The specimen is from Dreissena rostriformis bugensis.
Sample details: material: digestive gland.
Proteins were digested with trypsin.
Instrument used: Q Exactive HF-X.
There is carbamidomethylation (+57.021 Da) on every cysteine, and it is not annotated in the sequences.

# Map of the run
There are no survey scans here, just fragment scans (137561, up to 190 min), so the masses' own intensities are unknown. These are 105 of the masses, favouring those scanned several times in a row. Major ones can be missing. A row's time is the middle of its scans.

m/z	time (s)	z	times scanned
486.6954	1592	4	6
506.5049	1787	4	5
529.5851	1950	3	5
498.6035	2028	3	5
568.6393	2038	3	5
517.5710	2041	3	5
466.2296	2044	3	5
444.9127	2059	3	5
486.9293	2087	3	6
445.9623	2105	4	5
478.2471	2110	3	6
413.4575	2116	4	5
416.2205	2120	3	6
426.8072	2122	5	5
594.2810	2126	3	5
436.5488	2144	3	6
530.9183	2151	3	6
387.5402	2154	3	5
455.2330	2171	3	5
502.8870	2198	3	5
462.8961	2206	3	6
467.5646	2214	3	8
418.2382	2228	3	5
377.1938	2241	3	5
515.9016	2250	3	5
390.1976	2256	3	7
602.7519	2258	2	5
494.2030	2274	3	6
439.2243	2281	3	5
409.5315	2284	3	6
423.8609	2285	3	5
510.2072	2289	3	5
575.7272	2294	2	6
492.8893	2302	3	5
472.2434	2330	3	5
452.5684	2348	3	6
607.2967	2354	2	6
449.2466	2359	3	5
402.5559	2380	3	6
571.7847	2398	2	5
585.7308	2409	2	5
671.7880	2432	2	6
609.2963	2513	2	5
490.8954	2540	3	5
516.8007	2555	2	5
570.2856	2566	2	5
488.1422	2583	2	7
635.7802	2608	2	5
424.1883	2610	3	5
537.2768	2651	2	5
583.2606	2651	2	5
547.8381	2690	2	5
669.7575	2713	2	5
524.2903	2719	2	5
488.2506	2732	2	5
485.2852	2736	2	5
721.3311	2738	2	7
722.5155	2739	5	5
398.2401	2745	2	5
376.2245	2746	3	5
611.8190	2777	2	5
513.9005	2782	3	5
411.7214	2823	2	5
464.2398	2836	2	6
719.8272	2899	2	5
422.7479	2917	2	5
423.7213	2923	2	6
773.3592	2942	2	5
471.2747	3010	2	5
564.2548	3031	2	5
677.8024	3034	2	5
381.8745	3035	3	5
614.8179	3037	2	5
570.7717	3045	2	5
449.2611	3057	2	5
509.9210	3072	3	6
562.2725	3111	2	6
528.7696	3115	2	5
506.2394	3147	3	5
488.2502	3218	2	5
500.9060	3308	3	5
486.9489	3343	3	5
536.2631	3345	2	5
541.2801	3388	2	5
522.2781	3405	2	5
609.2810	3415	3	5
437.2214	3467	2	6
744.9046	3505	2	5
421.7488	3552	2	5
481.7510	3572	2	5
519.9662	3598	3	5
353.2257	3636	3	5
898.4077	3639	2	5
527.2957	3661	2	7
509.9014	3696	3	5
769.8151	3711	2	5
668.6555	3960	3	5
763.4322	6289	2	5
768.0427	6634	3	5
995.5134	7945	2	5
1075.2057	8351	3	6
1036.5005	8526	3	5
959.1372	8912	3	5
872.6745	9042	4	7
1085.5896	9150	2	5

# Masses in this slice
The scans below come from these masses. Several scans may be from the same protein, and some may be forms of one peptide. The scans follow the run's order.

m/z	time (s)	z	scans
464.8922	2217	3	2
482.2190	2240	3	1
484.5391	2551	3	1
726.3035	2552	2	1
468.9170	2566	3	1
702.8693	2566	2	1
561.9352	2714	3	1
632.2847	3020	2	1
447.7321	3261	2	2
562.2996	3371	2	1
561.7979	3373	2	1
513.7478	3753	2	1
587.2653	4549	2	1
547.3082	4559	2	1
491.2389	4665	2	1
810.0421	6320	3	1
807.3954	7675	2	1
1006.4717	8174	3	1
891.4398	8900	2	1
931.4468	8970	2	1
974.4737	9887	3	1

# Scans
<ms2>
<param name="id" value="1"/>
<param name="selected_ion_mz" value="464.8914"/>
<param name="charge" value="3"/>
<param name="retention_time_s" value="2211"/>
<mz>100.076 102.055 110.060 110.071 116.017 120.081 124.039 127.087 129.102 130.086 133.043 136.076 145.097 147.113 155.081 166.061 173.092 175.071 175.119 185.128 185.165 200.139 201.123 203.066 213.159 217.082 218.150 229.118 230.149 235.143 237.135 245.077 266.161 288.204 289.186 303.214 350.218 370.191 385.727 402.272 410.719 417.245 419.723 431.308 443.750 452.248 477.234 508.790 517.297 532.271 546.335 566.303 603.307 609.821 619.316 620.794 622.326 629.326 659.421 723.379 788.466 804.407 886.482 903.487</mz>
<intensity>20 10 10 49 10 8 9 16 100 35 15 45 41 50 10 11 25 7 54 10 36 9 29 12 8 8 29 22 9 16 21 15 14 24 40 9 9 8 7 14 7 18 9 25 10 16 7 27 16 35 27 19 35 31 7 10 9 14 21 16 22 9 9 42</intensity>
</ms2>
ID: KALSNDCADEIR isolated at M+1, probability 0.90
Peak identities: immonium E 102.06, immonium C(cam) 133.04, y1 175.12, b2 200.14, y2 288.20, y3 417.25, y4 532.27, y5 603.31, b6 629.33

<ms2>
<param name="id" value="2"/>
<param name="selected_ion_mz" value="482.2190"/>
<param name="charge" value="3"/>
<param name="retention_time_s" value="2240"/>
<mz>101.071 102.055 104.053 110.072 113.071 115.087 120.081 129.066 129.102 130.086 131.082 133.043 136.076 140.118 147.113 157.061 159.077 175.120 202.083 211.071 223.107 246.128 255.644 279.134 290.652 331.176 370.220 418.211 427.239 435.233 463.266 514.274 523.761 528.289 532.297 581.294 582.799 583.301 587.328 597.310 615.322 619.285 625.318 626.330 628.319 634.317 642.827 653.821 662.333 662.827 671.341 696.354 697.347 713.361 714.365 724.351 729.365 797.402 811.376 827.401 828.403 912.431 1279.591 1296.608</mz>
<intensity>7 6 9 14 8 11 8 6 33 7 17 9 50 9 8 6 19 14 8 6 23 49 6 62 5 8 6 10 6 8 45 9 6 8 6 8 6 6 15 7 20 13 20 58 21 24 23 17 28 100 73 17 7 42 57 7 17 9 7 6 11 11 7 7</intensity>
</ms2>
ID: CIAGMDTAGGHAQR, probability 0.90
Peak identities: immonium Q 101.07, immonium M 104.05, immonium H 110.07, a1 133.04, y1 175.12, a2 246.13, y6 625.32, y7 696.35, y8 797.40, y9 912.43

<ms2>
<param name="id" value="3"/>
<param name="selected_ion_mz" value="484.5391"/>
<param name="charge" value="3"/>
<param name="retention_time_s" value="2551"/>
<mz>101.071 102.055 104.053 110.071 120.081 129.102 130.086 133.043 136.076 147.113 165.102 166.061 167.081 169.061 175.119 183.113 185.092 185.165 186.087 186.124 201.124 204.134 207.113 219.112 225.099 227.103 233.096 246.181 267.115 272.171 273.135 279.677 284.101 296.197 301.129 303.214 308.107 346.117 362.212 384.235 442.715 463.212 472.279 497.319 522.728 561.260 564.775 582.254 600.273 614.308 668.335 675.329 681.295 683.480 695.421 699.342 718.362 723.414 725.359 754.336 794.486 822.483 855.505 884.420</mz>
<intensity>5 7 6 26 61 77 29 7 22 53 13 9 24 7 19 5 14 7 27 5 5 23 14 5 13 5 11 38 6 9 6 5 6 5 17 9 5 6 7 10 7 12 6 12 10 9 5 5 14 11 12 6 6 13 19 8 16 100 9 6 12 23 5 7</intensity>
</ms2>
ID: EMFCGQVHSGN(+0.98)GK, probability 0.95
Peak identities: immonium Q 101.07, a1 102.06, immonium M 104.05, immonium H 110.07, immonium F 120.08, y1-H2O 129.10, y1-NH3 130.09, immonium C(cam) 133.04, y1 147.11, y2-H2O 186.12, y2 204.13, a2 233.10, CGQ internal 346.12, y9^2 442.72, y5 463.21, y10^2 522.73, y6 600.27, y7 699.34, y9 884.42

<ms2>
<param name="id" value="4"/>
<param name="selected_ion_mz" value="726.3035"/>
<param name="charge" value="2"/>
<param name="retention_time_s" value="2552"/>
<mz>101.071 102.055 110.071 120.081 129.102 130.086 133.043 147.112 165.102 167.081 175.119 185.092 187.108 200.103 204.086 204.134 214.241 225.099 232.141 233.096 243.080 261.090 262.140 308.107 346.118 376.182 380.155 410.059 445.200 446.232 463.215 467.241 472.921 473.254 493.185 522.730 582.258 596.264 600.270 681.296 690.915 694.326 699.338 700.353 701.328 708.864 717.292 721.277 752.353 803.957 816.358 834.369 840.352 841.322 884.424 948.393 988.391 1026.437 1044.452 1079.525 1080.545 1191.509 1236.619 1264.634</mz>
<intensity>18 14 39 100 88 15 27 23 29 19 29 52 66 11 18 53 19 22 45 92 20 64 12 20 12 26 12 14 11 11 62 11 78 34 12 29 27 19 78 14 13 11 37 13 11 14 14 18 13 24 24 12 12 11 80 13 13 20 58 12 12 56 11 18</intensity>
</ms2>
Same neutral mass as scan 3, in a different charge state and at about the same time. The peaks in common include that scan's y1, y2, y5, y6, y7, y9 and y10^2.
ID: EMFCGQVHSGN(+0.98)GK, probability 0.98
Peak identities: immonium Q 101.07, a1 102.06, immonium H 110.07, immonium F 120.08, y1-H2O 129.10, y1-NH3 130.09, immonium C(cam) 133.04, y1 147.11, y2-NH3 187.11, y2 204.13, HS internal 225.10, a2 233.10, b2-H2O 243.08, b2 261.09, FC internal 308.11, CGQ internal 346.12, y4 376.18, y5-H2O 445.20, y5 463.22, FCGQ internal 493.19, y10^2 522.73, y6-H2O 582.26, y11^2 596.26, y6 600.27, y7 699.34, y9 884.42, y10-H2O 1026.44, y10 1044.45, y11 1191.51

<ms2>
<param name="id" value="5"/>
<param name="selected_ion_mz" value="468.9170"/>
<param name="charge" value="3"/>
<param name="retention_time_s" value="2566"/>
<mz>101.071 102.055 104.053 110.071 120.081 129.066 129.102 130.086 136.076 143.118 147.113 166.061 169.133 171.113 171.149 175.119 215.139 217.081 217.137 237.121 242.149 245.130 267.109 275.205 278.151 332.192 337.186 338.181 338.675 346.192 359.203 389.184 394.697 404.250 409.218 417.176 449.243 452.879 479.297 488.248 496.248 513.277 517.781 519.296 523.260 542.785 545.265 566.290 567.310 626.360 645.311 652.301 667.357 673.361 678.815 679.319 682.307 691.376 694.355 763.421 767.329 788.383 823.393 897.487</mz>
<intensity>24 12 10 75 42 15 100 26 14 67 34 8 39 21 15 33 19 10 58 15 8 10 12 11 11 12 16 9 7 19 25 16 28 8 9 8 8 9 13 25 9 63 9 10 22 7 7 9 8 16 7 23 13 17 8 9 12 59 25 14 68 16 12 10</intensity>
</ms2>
ID: AGIEHHQIIQMK, probability 0.99
Peak identities: a2 101.07, immonium E 102.06, immonium M 104.05, immonium H 110.07, b2 129.07, y1-H2O 129.10, y1-NH3 130.09, y1 147.11, b3 242.15, y2 278.15, y3-NH3 389.18, y8^2 517.78, y4 519.30, b6 645.31, y11^2 667.36, y7 897.49
Probable second peptide in the scan: RLQDIHPDHEDAINAK [z=4] - y3 332.19, b4 513.28, b5 626.36, b6 763.42

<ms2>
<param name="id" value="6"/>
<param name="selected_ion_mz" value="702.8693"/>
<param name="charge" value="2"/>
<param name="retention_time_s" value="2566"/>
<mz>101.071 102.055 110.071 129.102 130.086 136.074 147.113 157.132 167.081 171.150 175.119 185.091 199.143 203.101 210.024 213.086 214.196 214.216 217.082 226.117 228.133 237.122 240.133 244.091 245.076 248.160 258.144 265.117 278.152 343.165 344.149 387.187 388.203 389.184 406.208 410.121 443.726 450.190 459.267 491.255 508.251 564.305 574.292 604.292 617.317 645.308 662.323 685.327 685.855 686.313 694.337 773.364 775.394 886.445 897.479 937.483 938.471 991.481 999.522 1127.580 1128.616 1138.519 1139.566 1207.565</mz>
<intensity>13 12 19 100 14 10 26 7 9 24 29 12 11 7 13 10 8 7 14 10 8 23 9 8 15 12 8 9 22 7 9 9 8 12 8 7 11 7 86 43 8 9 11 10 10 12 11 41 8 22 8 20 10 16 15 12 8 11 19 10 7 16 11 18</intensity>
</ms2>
Same neutral mass as scan 5, in a different charge state and at about the same time. Shared peaks include scan 5's b6, y1, y2 and y7.
ID: AGIEHHQIIQMK, probability 0.90
Peak identities: a2 101.07, immonium E 102.06, immonium H 110.07, y1-H2O 129.10, y1-NH3 130.09, y1 147.11, y2 278.15, b7^2 387.19, y3-NH3 389.18, y3 406.21, b8^2 443.73, b9-H2O^2 491.26, b5 508.25, b10^2 564.31, b6 645.31, b7 773.36, b8 886.45, y7 897.48, b9 999.52, b10 1127.58

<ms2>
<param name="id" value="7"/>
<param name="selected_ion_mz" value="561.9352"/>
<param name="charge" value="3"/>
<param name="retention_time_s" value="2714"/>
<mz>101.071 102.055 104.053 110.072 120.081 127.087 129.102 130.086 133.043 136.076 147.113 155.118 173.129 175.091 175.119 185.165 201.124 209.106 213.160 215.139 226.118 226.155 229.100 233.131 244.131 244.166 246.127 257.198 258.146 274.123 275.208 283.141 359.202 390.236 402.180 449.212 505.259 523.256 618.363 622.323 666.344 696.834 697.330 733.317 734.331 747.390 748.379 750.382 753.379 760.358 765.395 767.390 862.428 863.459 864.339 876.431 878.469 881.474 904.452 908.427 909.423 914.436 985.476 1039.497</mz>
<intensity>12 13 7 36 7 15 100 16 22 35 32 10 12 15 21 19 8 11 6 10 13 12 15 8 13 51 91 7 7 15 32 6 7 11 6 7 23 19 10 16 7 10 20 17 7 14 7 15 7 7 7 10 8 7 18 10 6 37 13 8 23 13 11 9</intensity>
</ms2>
ID: unidentified

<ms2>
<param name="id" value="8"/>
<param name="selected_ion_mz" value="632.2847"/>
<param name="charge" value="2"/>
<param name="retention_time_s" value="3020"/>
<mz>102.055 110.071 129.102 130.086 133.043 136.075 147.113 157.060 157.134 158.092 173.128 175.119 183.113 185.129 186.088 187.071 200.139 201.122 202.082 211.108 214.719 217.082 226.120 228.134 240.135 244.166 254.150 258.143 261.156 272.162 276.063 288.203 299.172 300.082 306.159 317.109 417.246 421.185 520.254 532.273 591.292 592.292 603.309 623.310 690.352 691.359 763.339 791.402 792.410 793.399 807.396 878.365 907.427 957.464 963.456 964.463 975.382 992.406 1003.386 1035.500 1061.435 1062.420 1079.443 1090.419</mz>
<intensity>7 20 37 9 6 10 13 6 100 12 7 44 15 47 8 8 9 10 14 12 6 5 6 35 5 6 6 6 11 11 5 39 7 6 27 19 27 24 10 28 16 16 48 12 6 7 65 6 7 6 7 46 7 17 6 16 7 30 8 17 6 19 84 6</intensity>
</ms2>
ID: ALSNDCADEIR, probability 0.99
Peak identities: immonium E 102.06, immonium C(cam) 133.04, a2 157.13, y1-NH3 158.09, LS-CO internal 173.13, y1 175.12, LS-H2O internal 183.11, b2 185.13, AD internal 187.07, LS internal 201.12, SN internal 202.08, a3 244.17, b3-H2O 254.15, b3 272.16, DC internal 276.06, y2 288.20, SND internal 317.11, y3 417.25, y4 532.27, y5 603.31, y6 763.34, y7 878.37, y8-NH3 975.38, y8 992.41, y9-H2O 1061.44, y9-NH3 1062.42, y9 1079.44

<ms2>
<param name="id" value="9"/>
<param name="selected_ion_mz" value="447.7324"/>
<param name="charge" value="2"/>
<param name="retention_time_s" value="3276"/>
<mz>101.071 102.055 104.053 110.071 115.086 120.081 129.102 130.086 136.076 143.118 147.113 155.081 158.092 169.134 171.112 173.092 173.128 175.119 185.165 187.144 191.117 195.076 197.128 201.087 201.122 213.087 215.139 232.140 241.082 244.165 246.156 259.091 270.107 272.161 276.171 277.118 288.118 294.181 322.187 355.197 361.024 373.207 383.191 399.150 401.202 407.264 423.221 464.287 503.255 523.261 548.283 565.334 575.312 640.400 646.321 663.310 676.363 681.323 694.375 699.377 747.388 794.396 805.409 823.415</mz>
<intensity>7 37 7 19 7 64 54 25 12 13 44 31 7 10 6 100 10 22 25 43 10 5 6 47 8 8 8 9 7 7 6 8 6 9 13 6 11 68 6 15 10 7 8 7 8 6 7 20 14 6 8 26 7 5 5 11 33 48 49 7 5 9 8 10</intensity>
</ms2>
ID: AEETGIFK, probability 0.99
Peak identities: immonium E 102.06, immonium F 120.08, y1-H2O 129.10, y1-NH3 130.09, GI-CO internal 143.12, y1 147.11, GI internal 171.11, a2 173.09, b2 201.09, EE-H2O internal 241.08, EE internal 259.09, ETG-H2O internal 270.11, TGI internal 272.16, y2-H2O 276.17, ETG internal 288.12, y2 294.18, ETGI internal 401.20, y3 407.26, y4 464.29, y5 565.33, y6-H2O 676.36, y6 694.38, y7-H2O 805.41, y7 823.42

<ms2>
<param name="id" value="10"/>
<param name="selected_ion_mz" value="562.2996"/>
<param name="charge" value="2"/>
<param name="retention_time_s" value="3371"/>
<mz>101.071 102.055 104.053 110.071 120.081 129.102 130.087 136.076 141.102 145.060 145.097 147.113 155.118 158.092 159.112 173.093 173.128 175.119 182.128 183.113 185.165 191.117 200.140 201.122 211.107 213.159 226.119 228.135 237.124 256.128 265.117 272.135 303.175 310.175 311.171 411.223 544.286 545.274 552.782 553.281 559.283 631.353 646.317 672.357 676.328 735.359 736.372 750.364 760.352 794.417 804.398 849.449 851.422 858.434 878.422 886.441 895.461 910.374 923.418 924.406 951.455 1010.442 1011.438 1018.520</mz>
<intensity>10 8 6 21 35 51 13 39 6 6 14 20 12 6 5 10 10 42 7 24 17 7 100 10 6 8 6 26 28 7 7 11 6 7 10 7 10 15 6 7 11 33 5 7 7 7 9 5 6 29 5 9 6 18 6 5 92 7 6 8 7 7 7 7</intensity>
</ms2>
ID: NITYGQTGIR isolated at M+1, probability 0.80
Peak identities: immonium Q 101.07, immonium Y 136.08, y1-NH3 158.09, y1 175.12, a2 200.14, b2-NH3 211.11, b2 228.14, TY-CO internal 237.12, TY internal 265.12, b3-H2O 311.17, p-NH3^2 553.28, y6 631.35, y7 794.42, y8 895.46

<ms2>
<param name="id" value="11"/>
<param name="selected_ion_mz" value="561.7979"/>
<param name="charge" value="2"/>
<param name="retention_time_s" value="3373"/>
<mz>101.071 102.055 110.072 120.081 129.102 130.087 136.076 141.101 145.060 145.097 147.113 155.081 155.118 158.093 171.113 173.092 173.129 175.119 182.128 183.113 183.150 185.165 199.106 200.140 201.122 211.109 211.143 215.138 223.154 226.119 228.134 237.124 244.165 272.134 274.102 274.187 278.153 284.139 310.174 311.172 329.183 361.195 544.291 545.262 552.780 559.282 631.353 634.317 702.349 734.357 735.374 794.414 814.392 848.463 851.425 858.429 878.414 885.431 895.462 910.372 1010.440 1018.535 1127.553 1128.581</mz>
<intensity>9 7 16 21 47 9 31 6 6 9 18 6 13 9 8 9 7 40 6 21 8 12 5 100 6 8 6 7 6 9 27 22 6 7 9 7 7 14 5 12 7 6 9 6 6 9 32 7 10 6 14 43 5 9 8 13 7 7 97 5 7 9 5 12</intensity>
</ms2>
ID: NITYGQTGIR, probability 0.75
Peak identities: immonium Q 101.07, immonium Y 136.08, y1-NH3 158.09, GI internal 171.11, y1 175.12, a2 200.14, b2-NH3 211.11, IT internal 215.14, b2 228.13, b3-H2O 311.17, b3 329.18, y6 631.35, y7 794.41, y8 895.46

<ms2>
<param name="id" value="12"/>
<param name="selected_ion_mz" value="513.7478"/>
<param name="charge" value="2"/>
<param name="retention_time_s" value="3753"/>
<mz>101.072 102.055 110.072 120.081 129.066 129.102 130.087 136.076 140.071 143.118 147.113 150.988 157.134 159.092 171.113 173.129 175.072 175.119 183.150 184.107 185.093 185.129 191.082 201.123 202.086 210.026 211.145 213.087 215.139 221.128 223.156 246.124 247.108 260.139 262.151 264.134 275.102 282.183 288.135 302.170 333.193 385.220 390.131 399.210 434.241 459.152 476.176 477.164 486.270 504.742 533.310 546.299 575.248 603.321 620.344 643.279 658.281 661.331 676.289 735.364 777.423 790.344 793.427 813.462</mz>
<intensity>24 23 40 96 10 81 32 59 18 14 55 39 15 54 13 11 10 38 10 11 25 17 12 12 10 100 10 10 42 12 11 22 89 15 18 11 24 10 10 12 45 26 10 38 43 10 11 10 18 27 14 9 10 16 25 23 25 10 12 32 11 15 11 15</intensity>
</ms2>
ID: QYDSVTWK, probability 0.99
Peak identities: a1 101.07, y1-H2O 129.10, y1-NH3 130.09, immonium Y 136.08, y1 147.11, immonium W 159.09, a2 264.13, b2-NH3 275.10, y2 333.19, b3-NH3 390.13, y3 434.24, b4-H2O 476.18, b4-NH3 477.16, p-H2O^2 504.74, y4 533.31, b5-H2O 575.25, y5-NH3 603.32, y5 620.34, b6-H2O 676.29, y6 735.36

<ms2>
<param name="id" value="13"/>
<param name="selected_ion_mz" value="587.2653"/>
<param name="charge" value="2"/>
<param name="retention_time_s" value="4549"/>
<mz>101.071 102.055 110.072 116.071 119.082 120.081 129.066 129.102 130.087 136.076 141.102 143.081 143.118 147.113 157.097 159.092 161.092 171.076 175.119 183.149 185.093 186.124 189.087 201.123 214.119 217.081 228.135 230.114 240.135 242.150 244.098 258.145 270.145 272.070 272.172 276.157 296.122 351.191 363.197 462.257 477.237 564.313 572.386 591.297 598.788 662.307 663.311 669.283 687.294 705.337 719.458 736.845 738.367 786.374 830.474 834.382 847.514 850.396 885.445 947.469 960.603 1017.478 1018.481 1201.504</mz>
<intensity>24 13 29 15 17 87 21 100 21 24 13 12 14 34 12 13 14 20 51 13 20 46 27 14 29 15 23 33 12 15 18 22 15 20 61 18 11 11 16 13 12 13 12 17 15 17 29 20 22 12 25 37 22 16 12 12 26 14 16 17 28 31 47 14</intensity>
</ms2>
ID: QCFFESVEK, probability 0.99
Peak identities: a1 101.07, immonium E 102.06, immonium F 120.08, y1-H2O 129.10, y1-NH3 130.09, y1 147.11, y2-H2O 258.15, b2-NH3 272.07, y2 276.16, y4 462.26, y5 591.30, y6 738.37, y7 885.45

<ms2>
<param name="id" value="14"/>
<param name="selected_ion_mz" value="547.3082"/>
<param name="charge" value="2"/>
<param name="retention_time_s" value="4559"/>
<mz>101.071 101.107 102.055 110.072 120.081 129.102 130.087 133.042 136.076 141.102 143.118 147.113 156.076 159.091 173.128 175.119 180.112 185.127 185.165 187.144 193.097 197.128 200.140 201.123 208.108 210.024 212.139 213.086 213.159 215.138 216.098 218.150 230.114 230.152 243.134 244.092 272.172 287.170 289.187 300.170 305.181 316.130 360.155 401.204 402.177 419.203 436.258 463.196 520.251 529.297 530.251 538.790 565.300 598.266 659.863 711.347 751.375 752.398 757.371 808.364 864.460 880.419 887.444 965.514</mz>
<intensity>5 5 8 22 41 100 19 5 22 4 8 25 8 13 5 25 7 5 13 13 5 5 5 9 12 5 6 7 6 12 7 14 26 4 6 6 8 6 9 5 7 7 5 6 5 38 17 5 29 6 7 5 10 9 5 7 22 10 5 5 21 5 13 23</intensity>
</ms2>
ID: KTLWEFAAK, probability 0.99
Peak identities: a1 101.11, immonium E 102.06, immonium F 120.08, y1-H2O 129.10, y1-NH3 130.09, y1 147.11, immonium W 159.09, y2-H2O 200.14, y2-NH3 201.12, b2-H2O 212.14, y2 218.15, b2 230.15, y3 289.19, y4 436.26, WEF internal 463.20, p-NH3^2 538.79, y5 565.30, y6 751.38, y7 864.46, y8 965.51

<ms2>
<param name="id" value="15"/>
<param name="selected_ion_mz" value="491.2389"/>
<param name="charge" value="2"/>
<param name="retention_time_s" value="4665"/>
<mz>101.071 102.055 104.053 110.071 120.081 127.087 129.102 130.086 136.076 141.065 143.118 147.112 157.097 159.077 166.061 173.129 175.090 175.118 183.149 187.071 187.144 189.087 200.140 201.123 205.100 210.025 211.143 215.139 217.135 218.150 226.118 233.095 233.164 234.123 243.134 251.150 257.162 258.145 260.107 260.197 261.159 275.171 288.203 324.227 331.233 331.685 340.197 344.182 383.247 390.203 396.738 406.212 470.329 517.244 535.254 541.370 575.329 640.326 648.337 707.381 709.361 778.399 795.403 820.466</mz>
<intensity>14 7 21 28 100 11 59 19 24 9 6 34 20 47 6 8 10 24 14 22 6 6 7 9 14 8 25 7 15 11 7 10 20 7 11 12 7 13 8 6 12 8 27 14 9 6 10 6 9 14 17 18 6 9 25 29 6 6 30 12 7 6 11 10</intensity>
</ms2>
ID: DAFLEMQK, probability 0.99
Peak identities: immonium Q 101.07, immonium E 102.06, immonium M 104.05, immonium F 120.08, y1-H2O 129.10, y1-NH3 130.09, y1 147.11, a2 159.08, b2 187.07, y2-H2O 257.16, y2-NH3 258.15, y2 275.17, FLE internal 390.20, y3 406.21, y4-H2O 517.24, y4 535.25, y5 648.34, y6 795.40

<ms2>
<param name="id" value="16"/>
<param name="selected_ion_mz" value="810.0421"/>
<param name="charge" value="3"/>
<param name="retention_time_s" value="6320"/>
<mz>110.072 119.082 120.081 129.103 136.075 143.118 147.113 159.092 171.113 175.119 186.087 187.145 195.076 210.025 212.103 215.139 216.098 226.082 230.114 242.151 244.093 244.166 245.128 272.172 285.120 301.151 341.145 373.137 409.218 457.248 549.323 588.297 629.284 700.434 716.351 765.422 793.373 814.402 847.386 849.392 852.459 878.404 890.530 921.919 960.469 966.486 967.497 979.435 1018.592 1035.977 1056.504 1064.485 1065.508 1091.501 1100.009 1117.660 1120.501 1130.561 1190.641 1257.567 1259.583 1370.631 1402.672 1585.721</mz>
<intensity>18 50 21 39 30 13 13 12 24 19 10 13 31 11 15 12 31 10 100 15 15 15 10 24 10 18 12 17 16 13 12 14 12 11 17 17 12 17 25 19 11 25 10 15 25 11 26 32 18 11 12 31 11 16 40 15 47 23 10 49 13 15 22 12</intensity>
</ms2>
ID: TQAGLDEQGGTIHCLMQMANPR, probability 0.99
Peak identities: immonium H 110.07, GL-CO internal 143.12, GL internal 171.11, y1 175.12, QG internal 186.09, TI-CO internal 187.15, b2-H2O 212.10, TI internal 215.14, GGT internal 216.10, b2 230.11, AGL internal 242.15, y2 272.17, b3 301.15, b4-NH3 341.15, DEQ internal 373.14, GTIH internal 409.22, y4 457.25, y5 588.30, y10^2 629.28, y6 716.35, y14^2 793.37, y7 847.39, y16^2 921.92, y8 960.47, y17^2 979.44, y18^2 1035.98, y19^2 1064.49, y20-NH3^2 1091.50, y20^2 1100.01, y9 1120.50, y10 1257.57, y11 1370.63, y14 1585.72

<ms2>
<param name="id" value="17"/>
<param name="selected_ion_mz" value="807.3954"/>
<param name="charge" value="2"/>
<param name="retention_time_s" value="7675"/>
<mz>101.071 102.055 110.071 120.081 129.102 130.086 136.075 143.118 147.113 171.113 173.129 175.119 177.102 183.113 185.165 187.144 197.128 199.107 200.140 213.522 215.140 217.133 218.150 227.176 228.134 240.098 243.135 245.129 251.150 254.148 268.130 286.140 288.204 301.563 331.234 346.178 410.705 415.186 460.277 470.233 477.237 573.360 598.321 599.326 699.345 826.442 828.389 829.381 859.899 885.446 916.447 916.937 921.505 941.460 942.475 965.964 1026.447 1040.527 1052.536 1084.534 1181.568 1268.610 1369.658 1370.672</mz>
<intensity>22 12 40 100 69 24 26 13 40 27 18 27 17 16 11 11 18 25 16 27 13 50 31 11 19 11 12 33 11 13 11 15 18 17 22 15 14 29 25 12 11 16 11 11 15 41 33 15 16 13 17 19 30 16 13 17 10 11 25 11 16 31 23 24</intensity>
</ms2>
ID: FPTSEMNSFIELAK, probability 0.99
Peak identities: immonium E 102.06, immonium F 120.08, y1-H2O 129.10, y1-NH3 130.09, y1 147.11, y2-H2O 200.14, a2 217.13, y2 218.15, b2 245.13, PTS-H2O internal 268.13, PTS internal 286.14, y3 331.23, b3 346.18, y4 460.28, SFIE internal 477.24, y5 573.36, y8 921.51, y9 1052.54, y10 1181.57, y11 1268.61, y12 1369.66, y12 isotope 1370.67

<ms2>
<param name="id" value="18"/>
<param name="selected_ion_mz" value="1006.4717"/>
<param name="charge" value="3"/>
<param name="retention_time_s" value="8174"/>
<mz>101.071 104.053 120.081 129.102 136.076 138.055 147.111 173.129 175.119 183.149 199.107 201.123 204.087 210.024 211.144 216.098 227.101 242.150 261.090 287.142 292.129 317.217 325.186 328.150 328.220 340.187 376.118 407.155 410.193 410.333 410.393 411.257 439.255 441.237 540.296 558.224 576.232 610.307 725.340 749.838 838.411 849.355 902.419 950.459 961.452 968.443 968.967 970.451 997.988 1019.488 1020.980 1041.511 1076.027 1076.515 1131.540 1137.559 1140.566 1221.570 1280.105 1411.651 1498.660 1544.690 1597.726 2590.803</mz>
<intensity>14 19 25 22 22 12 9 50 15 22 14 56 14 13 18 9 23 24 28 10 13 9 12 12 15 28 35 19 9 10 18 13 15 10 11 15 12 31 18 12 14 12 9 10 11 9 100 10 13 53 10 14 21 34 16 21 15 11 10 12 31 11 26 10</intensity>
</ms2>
ID: SLMEDYQITPEIVSNCGLEIDKFCR, probability 0.99
Peak identities: immonium Q 101.07, immonium M 104.05, immonium F 120.08, immonium Y 136.08, a2 173.13, y1 175.12, TP internal 199.11, b2 201.12, PE internal 227.10, QI internal 242.15, ME internal 261.09, YQ internal 292.13, TPE internal 328.15, PEI internal 340.19, MED internal 376.12, DYQ internal 407.16, PEIV internal 439.26, b5-H2O 558.22, b5 576.23, y4 610.31, y5 725.34, y12^2 749.84, y6 838.41, b7-H2O 849.36, y16^2 968.97, y17^2 1019.49, y18^2 1076.03, y19-NH3^2 1131.54, y9 1137.56, y20^2 1221.57, y11 1411.65, y12 1498.66, y13 1597.73

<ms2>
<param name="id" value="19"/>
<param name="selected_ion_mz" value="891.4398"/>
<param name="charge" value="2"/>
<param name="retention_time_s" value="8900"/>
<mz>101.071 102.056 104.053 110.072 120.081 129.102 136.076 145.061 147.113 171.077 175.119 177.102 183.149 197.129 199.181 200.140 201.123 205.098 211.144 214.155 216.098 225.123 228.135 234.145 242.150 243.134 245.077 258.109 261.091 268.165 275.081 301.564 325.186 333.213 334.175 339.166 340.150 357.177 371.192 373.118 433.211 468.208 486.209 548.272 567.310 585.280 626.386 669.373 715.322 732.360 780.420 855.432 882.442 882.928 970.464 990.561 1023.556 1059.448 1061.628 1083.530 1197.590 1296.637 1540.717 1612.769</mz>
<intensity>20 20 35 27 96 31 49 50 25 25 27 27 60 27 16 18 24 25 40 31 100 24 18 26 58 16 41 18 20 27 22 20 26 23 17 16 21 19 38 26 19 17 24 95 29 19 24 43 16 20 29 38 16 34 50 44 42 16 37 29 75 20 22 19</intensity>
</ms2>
ID: QLDEVNLDADFSLFR, probability 0.99
Peak identities: a1 101.07, immonium E 102.06, immonium F 120.08, y1 175.12, a2 214.16, b2-NH3 225.12, b2 242.15, b3-H2O 339.17, b3-NH3 340.15, b3 357.18, b4-H2O 468.21, y5 669.37, y7 855.43, p-H2O^2 882.44, p-NH3^2 882.93, y8 970.46, y10 1197.59, y13 1540.72
Probable second peptide in the scan: SGAMEFSVGGHPDDFFPINVSFVSK [z=3] - b2 145.06, y1 147.11, b3 216.10, y2 234.15, y3 333.21, y5 567.31, y7 780.42, y9 990.56

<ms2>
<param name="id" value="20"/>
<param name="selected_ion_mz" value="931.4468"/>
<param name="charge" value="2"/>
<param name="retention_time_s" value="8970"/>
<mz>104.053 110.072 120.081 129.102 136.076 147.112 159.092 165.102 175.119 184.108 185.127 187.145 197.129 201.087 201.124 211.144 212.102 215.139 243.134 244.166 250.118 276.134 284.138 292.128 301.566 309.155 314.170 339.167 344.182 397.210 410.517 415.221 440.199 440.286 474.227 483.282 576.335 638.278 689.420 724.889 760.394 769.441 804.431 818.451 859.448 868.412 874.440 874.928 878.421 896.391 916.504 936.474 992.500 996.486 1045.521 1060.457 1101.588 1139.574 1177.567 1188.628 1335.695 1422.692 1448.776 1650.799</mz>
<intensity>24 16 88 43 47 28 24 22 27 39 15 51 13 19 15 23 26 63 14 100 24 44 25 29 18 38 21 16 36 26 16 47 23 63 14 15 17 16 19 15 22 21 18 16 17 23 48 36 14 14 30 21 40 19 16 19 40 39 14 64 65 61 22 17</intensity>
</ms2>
ID: NPPMPWFGMDIGGTLTK, probability 0.99
Peak identities: immonium M 104.05, immonium F 120.08, y1-H2O 129.10, y1 147.11, immonium W 159.09, a2 184.11, b2 212.10, b3-NH3 292.13, b3 309.16, b4 440.20, y6 576.34, y7 689.42, y16^2 874.44, y10 992.50, y11 1139.57, y13 1422.69, y15 1650.80

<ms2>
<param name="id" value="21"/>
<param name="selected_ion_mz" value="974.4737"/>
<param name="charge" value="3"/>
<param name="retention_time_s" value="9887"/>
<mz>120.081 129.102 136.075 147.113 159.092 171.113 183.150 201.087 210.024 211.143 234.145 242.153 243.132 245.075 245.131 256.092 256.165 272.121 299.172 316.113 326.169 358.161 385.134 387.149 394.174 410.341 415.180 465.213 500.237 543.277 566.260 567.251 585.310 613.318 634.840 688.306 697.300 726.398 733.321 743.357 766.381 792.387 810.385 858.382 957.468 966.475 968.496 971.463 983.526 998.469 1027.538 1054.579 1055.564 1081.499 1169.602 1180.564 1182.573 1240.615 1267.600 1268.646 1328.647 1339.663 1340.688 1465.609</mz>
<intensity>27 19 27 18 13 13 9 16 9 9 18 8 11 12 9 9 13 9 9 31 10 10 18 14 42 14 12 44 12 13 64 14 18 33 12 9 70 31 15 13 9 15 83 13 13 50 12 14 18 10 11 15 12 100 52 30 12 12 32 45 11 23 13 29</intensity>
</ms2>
ID: AALEDLLKEADVAEDASVDGVLMTACSK, probability 0.99
Peak identities: y1-H2O 129.10, y1 147.11, VA internal 171.11, EA internal 201.09, y2 234.15, LE internal 243.13, ED internal 245.08, LM internal 245.13, b3 256.17, EAD internal 316.11, LED internal 358.16, AEDA internal 387.15, y3 394.17, EADV internal 415.18, y4 465.21, b5 500.24, y5 566.26, b11^2 585.31, b6 613.32, b12^2 634.84, y6 697.30, b7 726.40, b15^2 792.39, y7 810.39, y9 966.48, b20-NH3^2 998.47, b10 1054.58, y10 1081.50, b11 1169.60, y11 1180.56, y12 1267.60

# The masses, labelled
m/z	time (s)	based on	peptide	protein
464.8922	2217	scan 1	KALSNDCADEIR isolated at M+1	Golgi apparatus protein 1 (A0A9D4EBJ9)
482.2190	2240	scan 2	CIAGMDTAGGHAQR	Golgi apparatus protein 1 (A0A9D4EBJ9)
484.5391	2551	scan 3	EMFCGQVHSGN(+0.98)GK	Golgi apparatus protein 1 (A0A9D4EBJ9)
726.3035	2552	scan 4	EMFCGQVHSGN(+0.98)GK	Golgi apparatus protein 1 (A0A9D4EBJ9)
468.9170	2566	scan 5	AGIEHHQIIQMK	Golgi apparatus protein 1 (A0A9D4EBJ9)
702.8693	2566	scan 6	AGIEHHQIIQMK	Golgi apparatus protein 1 (A0A9D4EBJ9)
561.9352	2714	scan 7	unlabelled	-
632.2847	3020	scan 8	ALSNDCADEIR	Golgi apparatus protein 1 (A0A9D4EBJ9)
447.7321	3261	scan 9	AEETGIFK	GOLD domain-containing protein (A0A9D4DE74)
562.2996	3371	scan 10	NITYGQTGIR isolated at M+1 (uncertain)	pantothenate kinase (A0A9D4L1V8), if the peptide is right
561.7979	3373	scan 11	NITYGQTGIR (uncertain)	pantothenate kinase (A0A9D4L1V8), if the peptide is right
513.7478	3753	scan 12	QYDSVTWK	GOLD domain-containing protein (A0A9D4DE74)
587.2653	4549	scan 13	QCFFESVEK	GOLD domain-containing protein (A0A9D4DE74)
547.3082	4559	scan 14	KTLWEFAAK	a variant or close relative of Golgi apparatus protein 1 (A0A9D4EBJ9)
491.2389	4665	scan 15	DAFLEMQK	pantothenate kinase (A0A9D4L1V8)
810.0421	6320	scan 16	TQAGLDEQGGTIHCLMQMANPR	Golgi apparatus protein 1 (A0A9D4EBJ9)
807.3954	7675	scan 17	FPTSEMNSFIELAK	pantothenate kinase (A0A9D4L1V8)
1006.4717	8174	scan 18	SLMEDYQITPEIVSNCGLEIDKFCR	Golgi apparatus protein 1 (A0A9D4EBJ9)
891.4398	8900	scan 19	QLDEVNLDADFSLFR	Golgi apparatus protein 1 (A0A9D4EBJ9)
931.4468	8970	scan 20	NPPMPWFGMDIGGTLTK	pantothenate kinase (A0A9D4L1V8)
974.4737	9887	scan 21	AALEDLLKEADVAEDASVDGVLMTACSK	Golgi apparatus protein 1 (A0A9D4EBJ9)

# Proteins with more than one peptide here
- Scans 1, 2, 3, 4, 5, 6, 8, 14, 16, 18, 19 and 21: 10 peptides of Golgi apparatus protein 1 (DPMN_176570, A0A9D4EBJ9, Dreissena polymorpha) or of its close relatives.
- Scans 9, 12 and 13: 3 peptides of GOLD domain-containing protein (DPMN_181313, A0A9D4DE74, Dreissena polymorpha). These scans cover residues 31-39 and 76-91 of its 210 residues.
- Scans 15, 17 and 20: 3 peptides of pantothenate kinase (DPMN_092375, A0A9D4L1V8, Dreissena polymorpha). These scans cover residues 18-34, 74-81 and 96-109 of its 382 residues. Scans 10 and 11 may belong here too.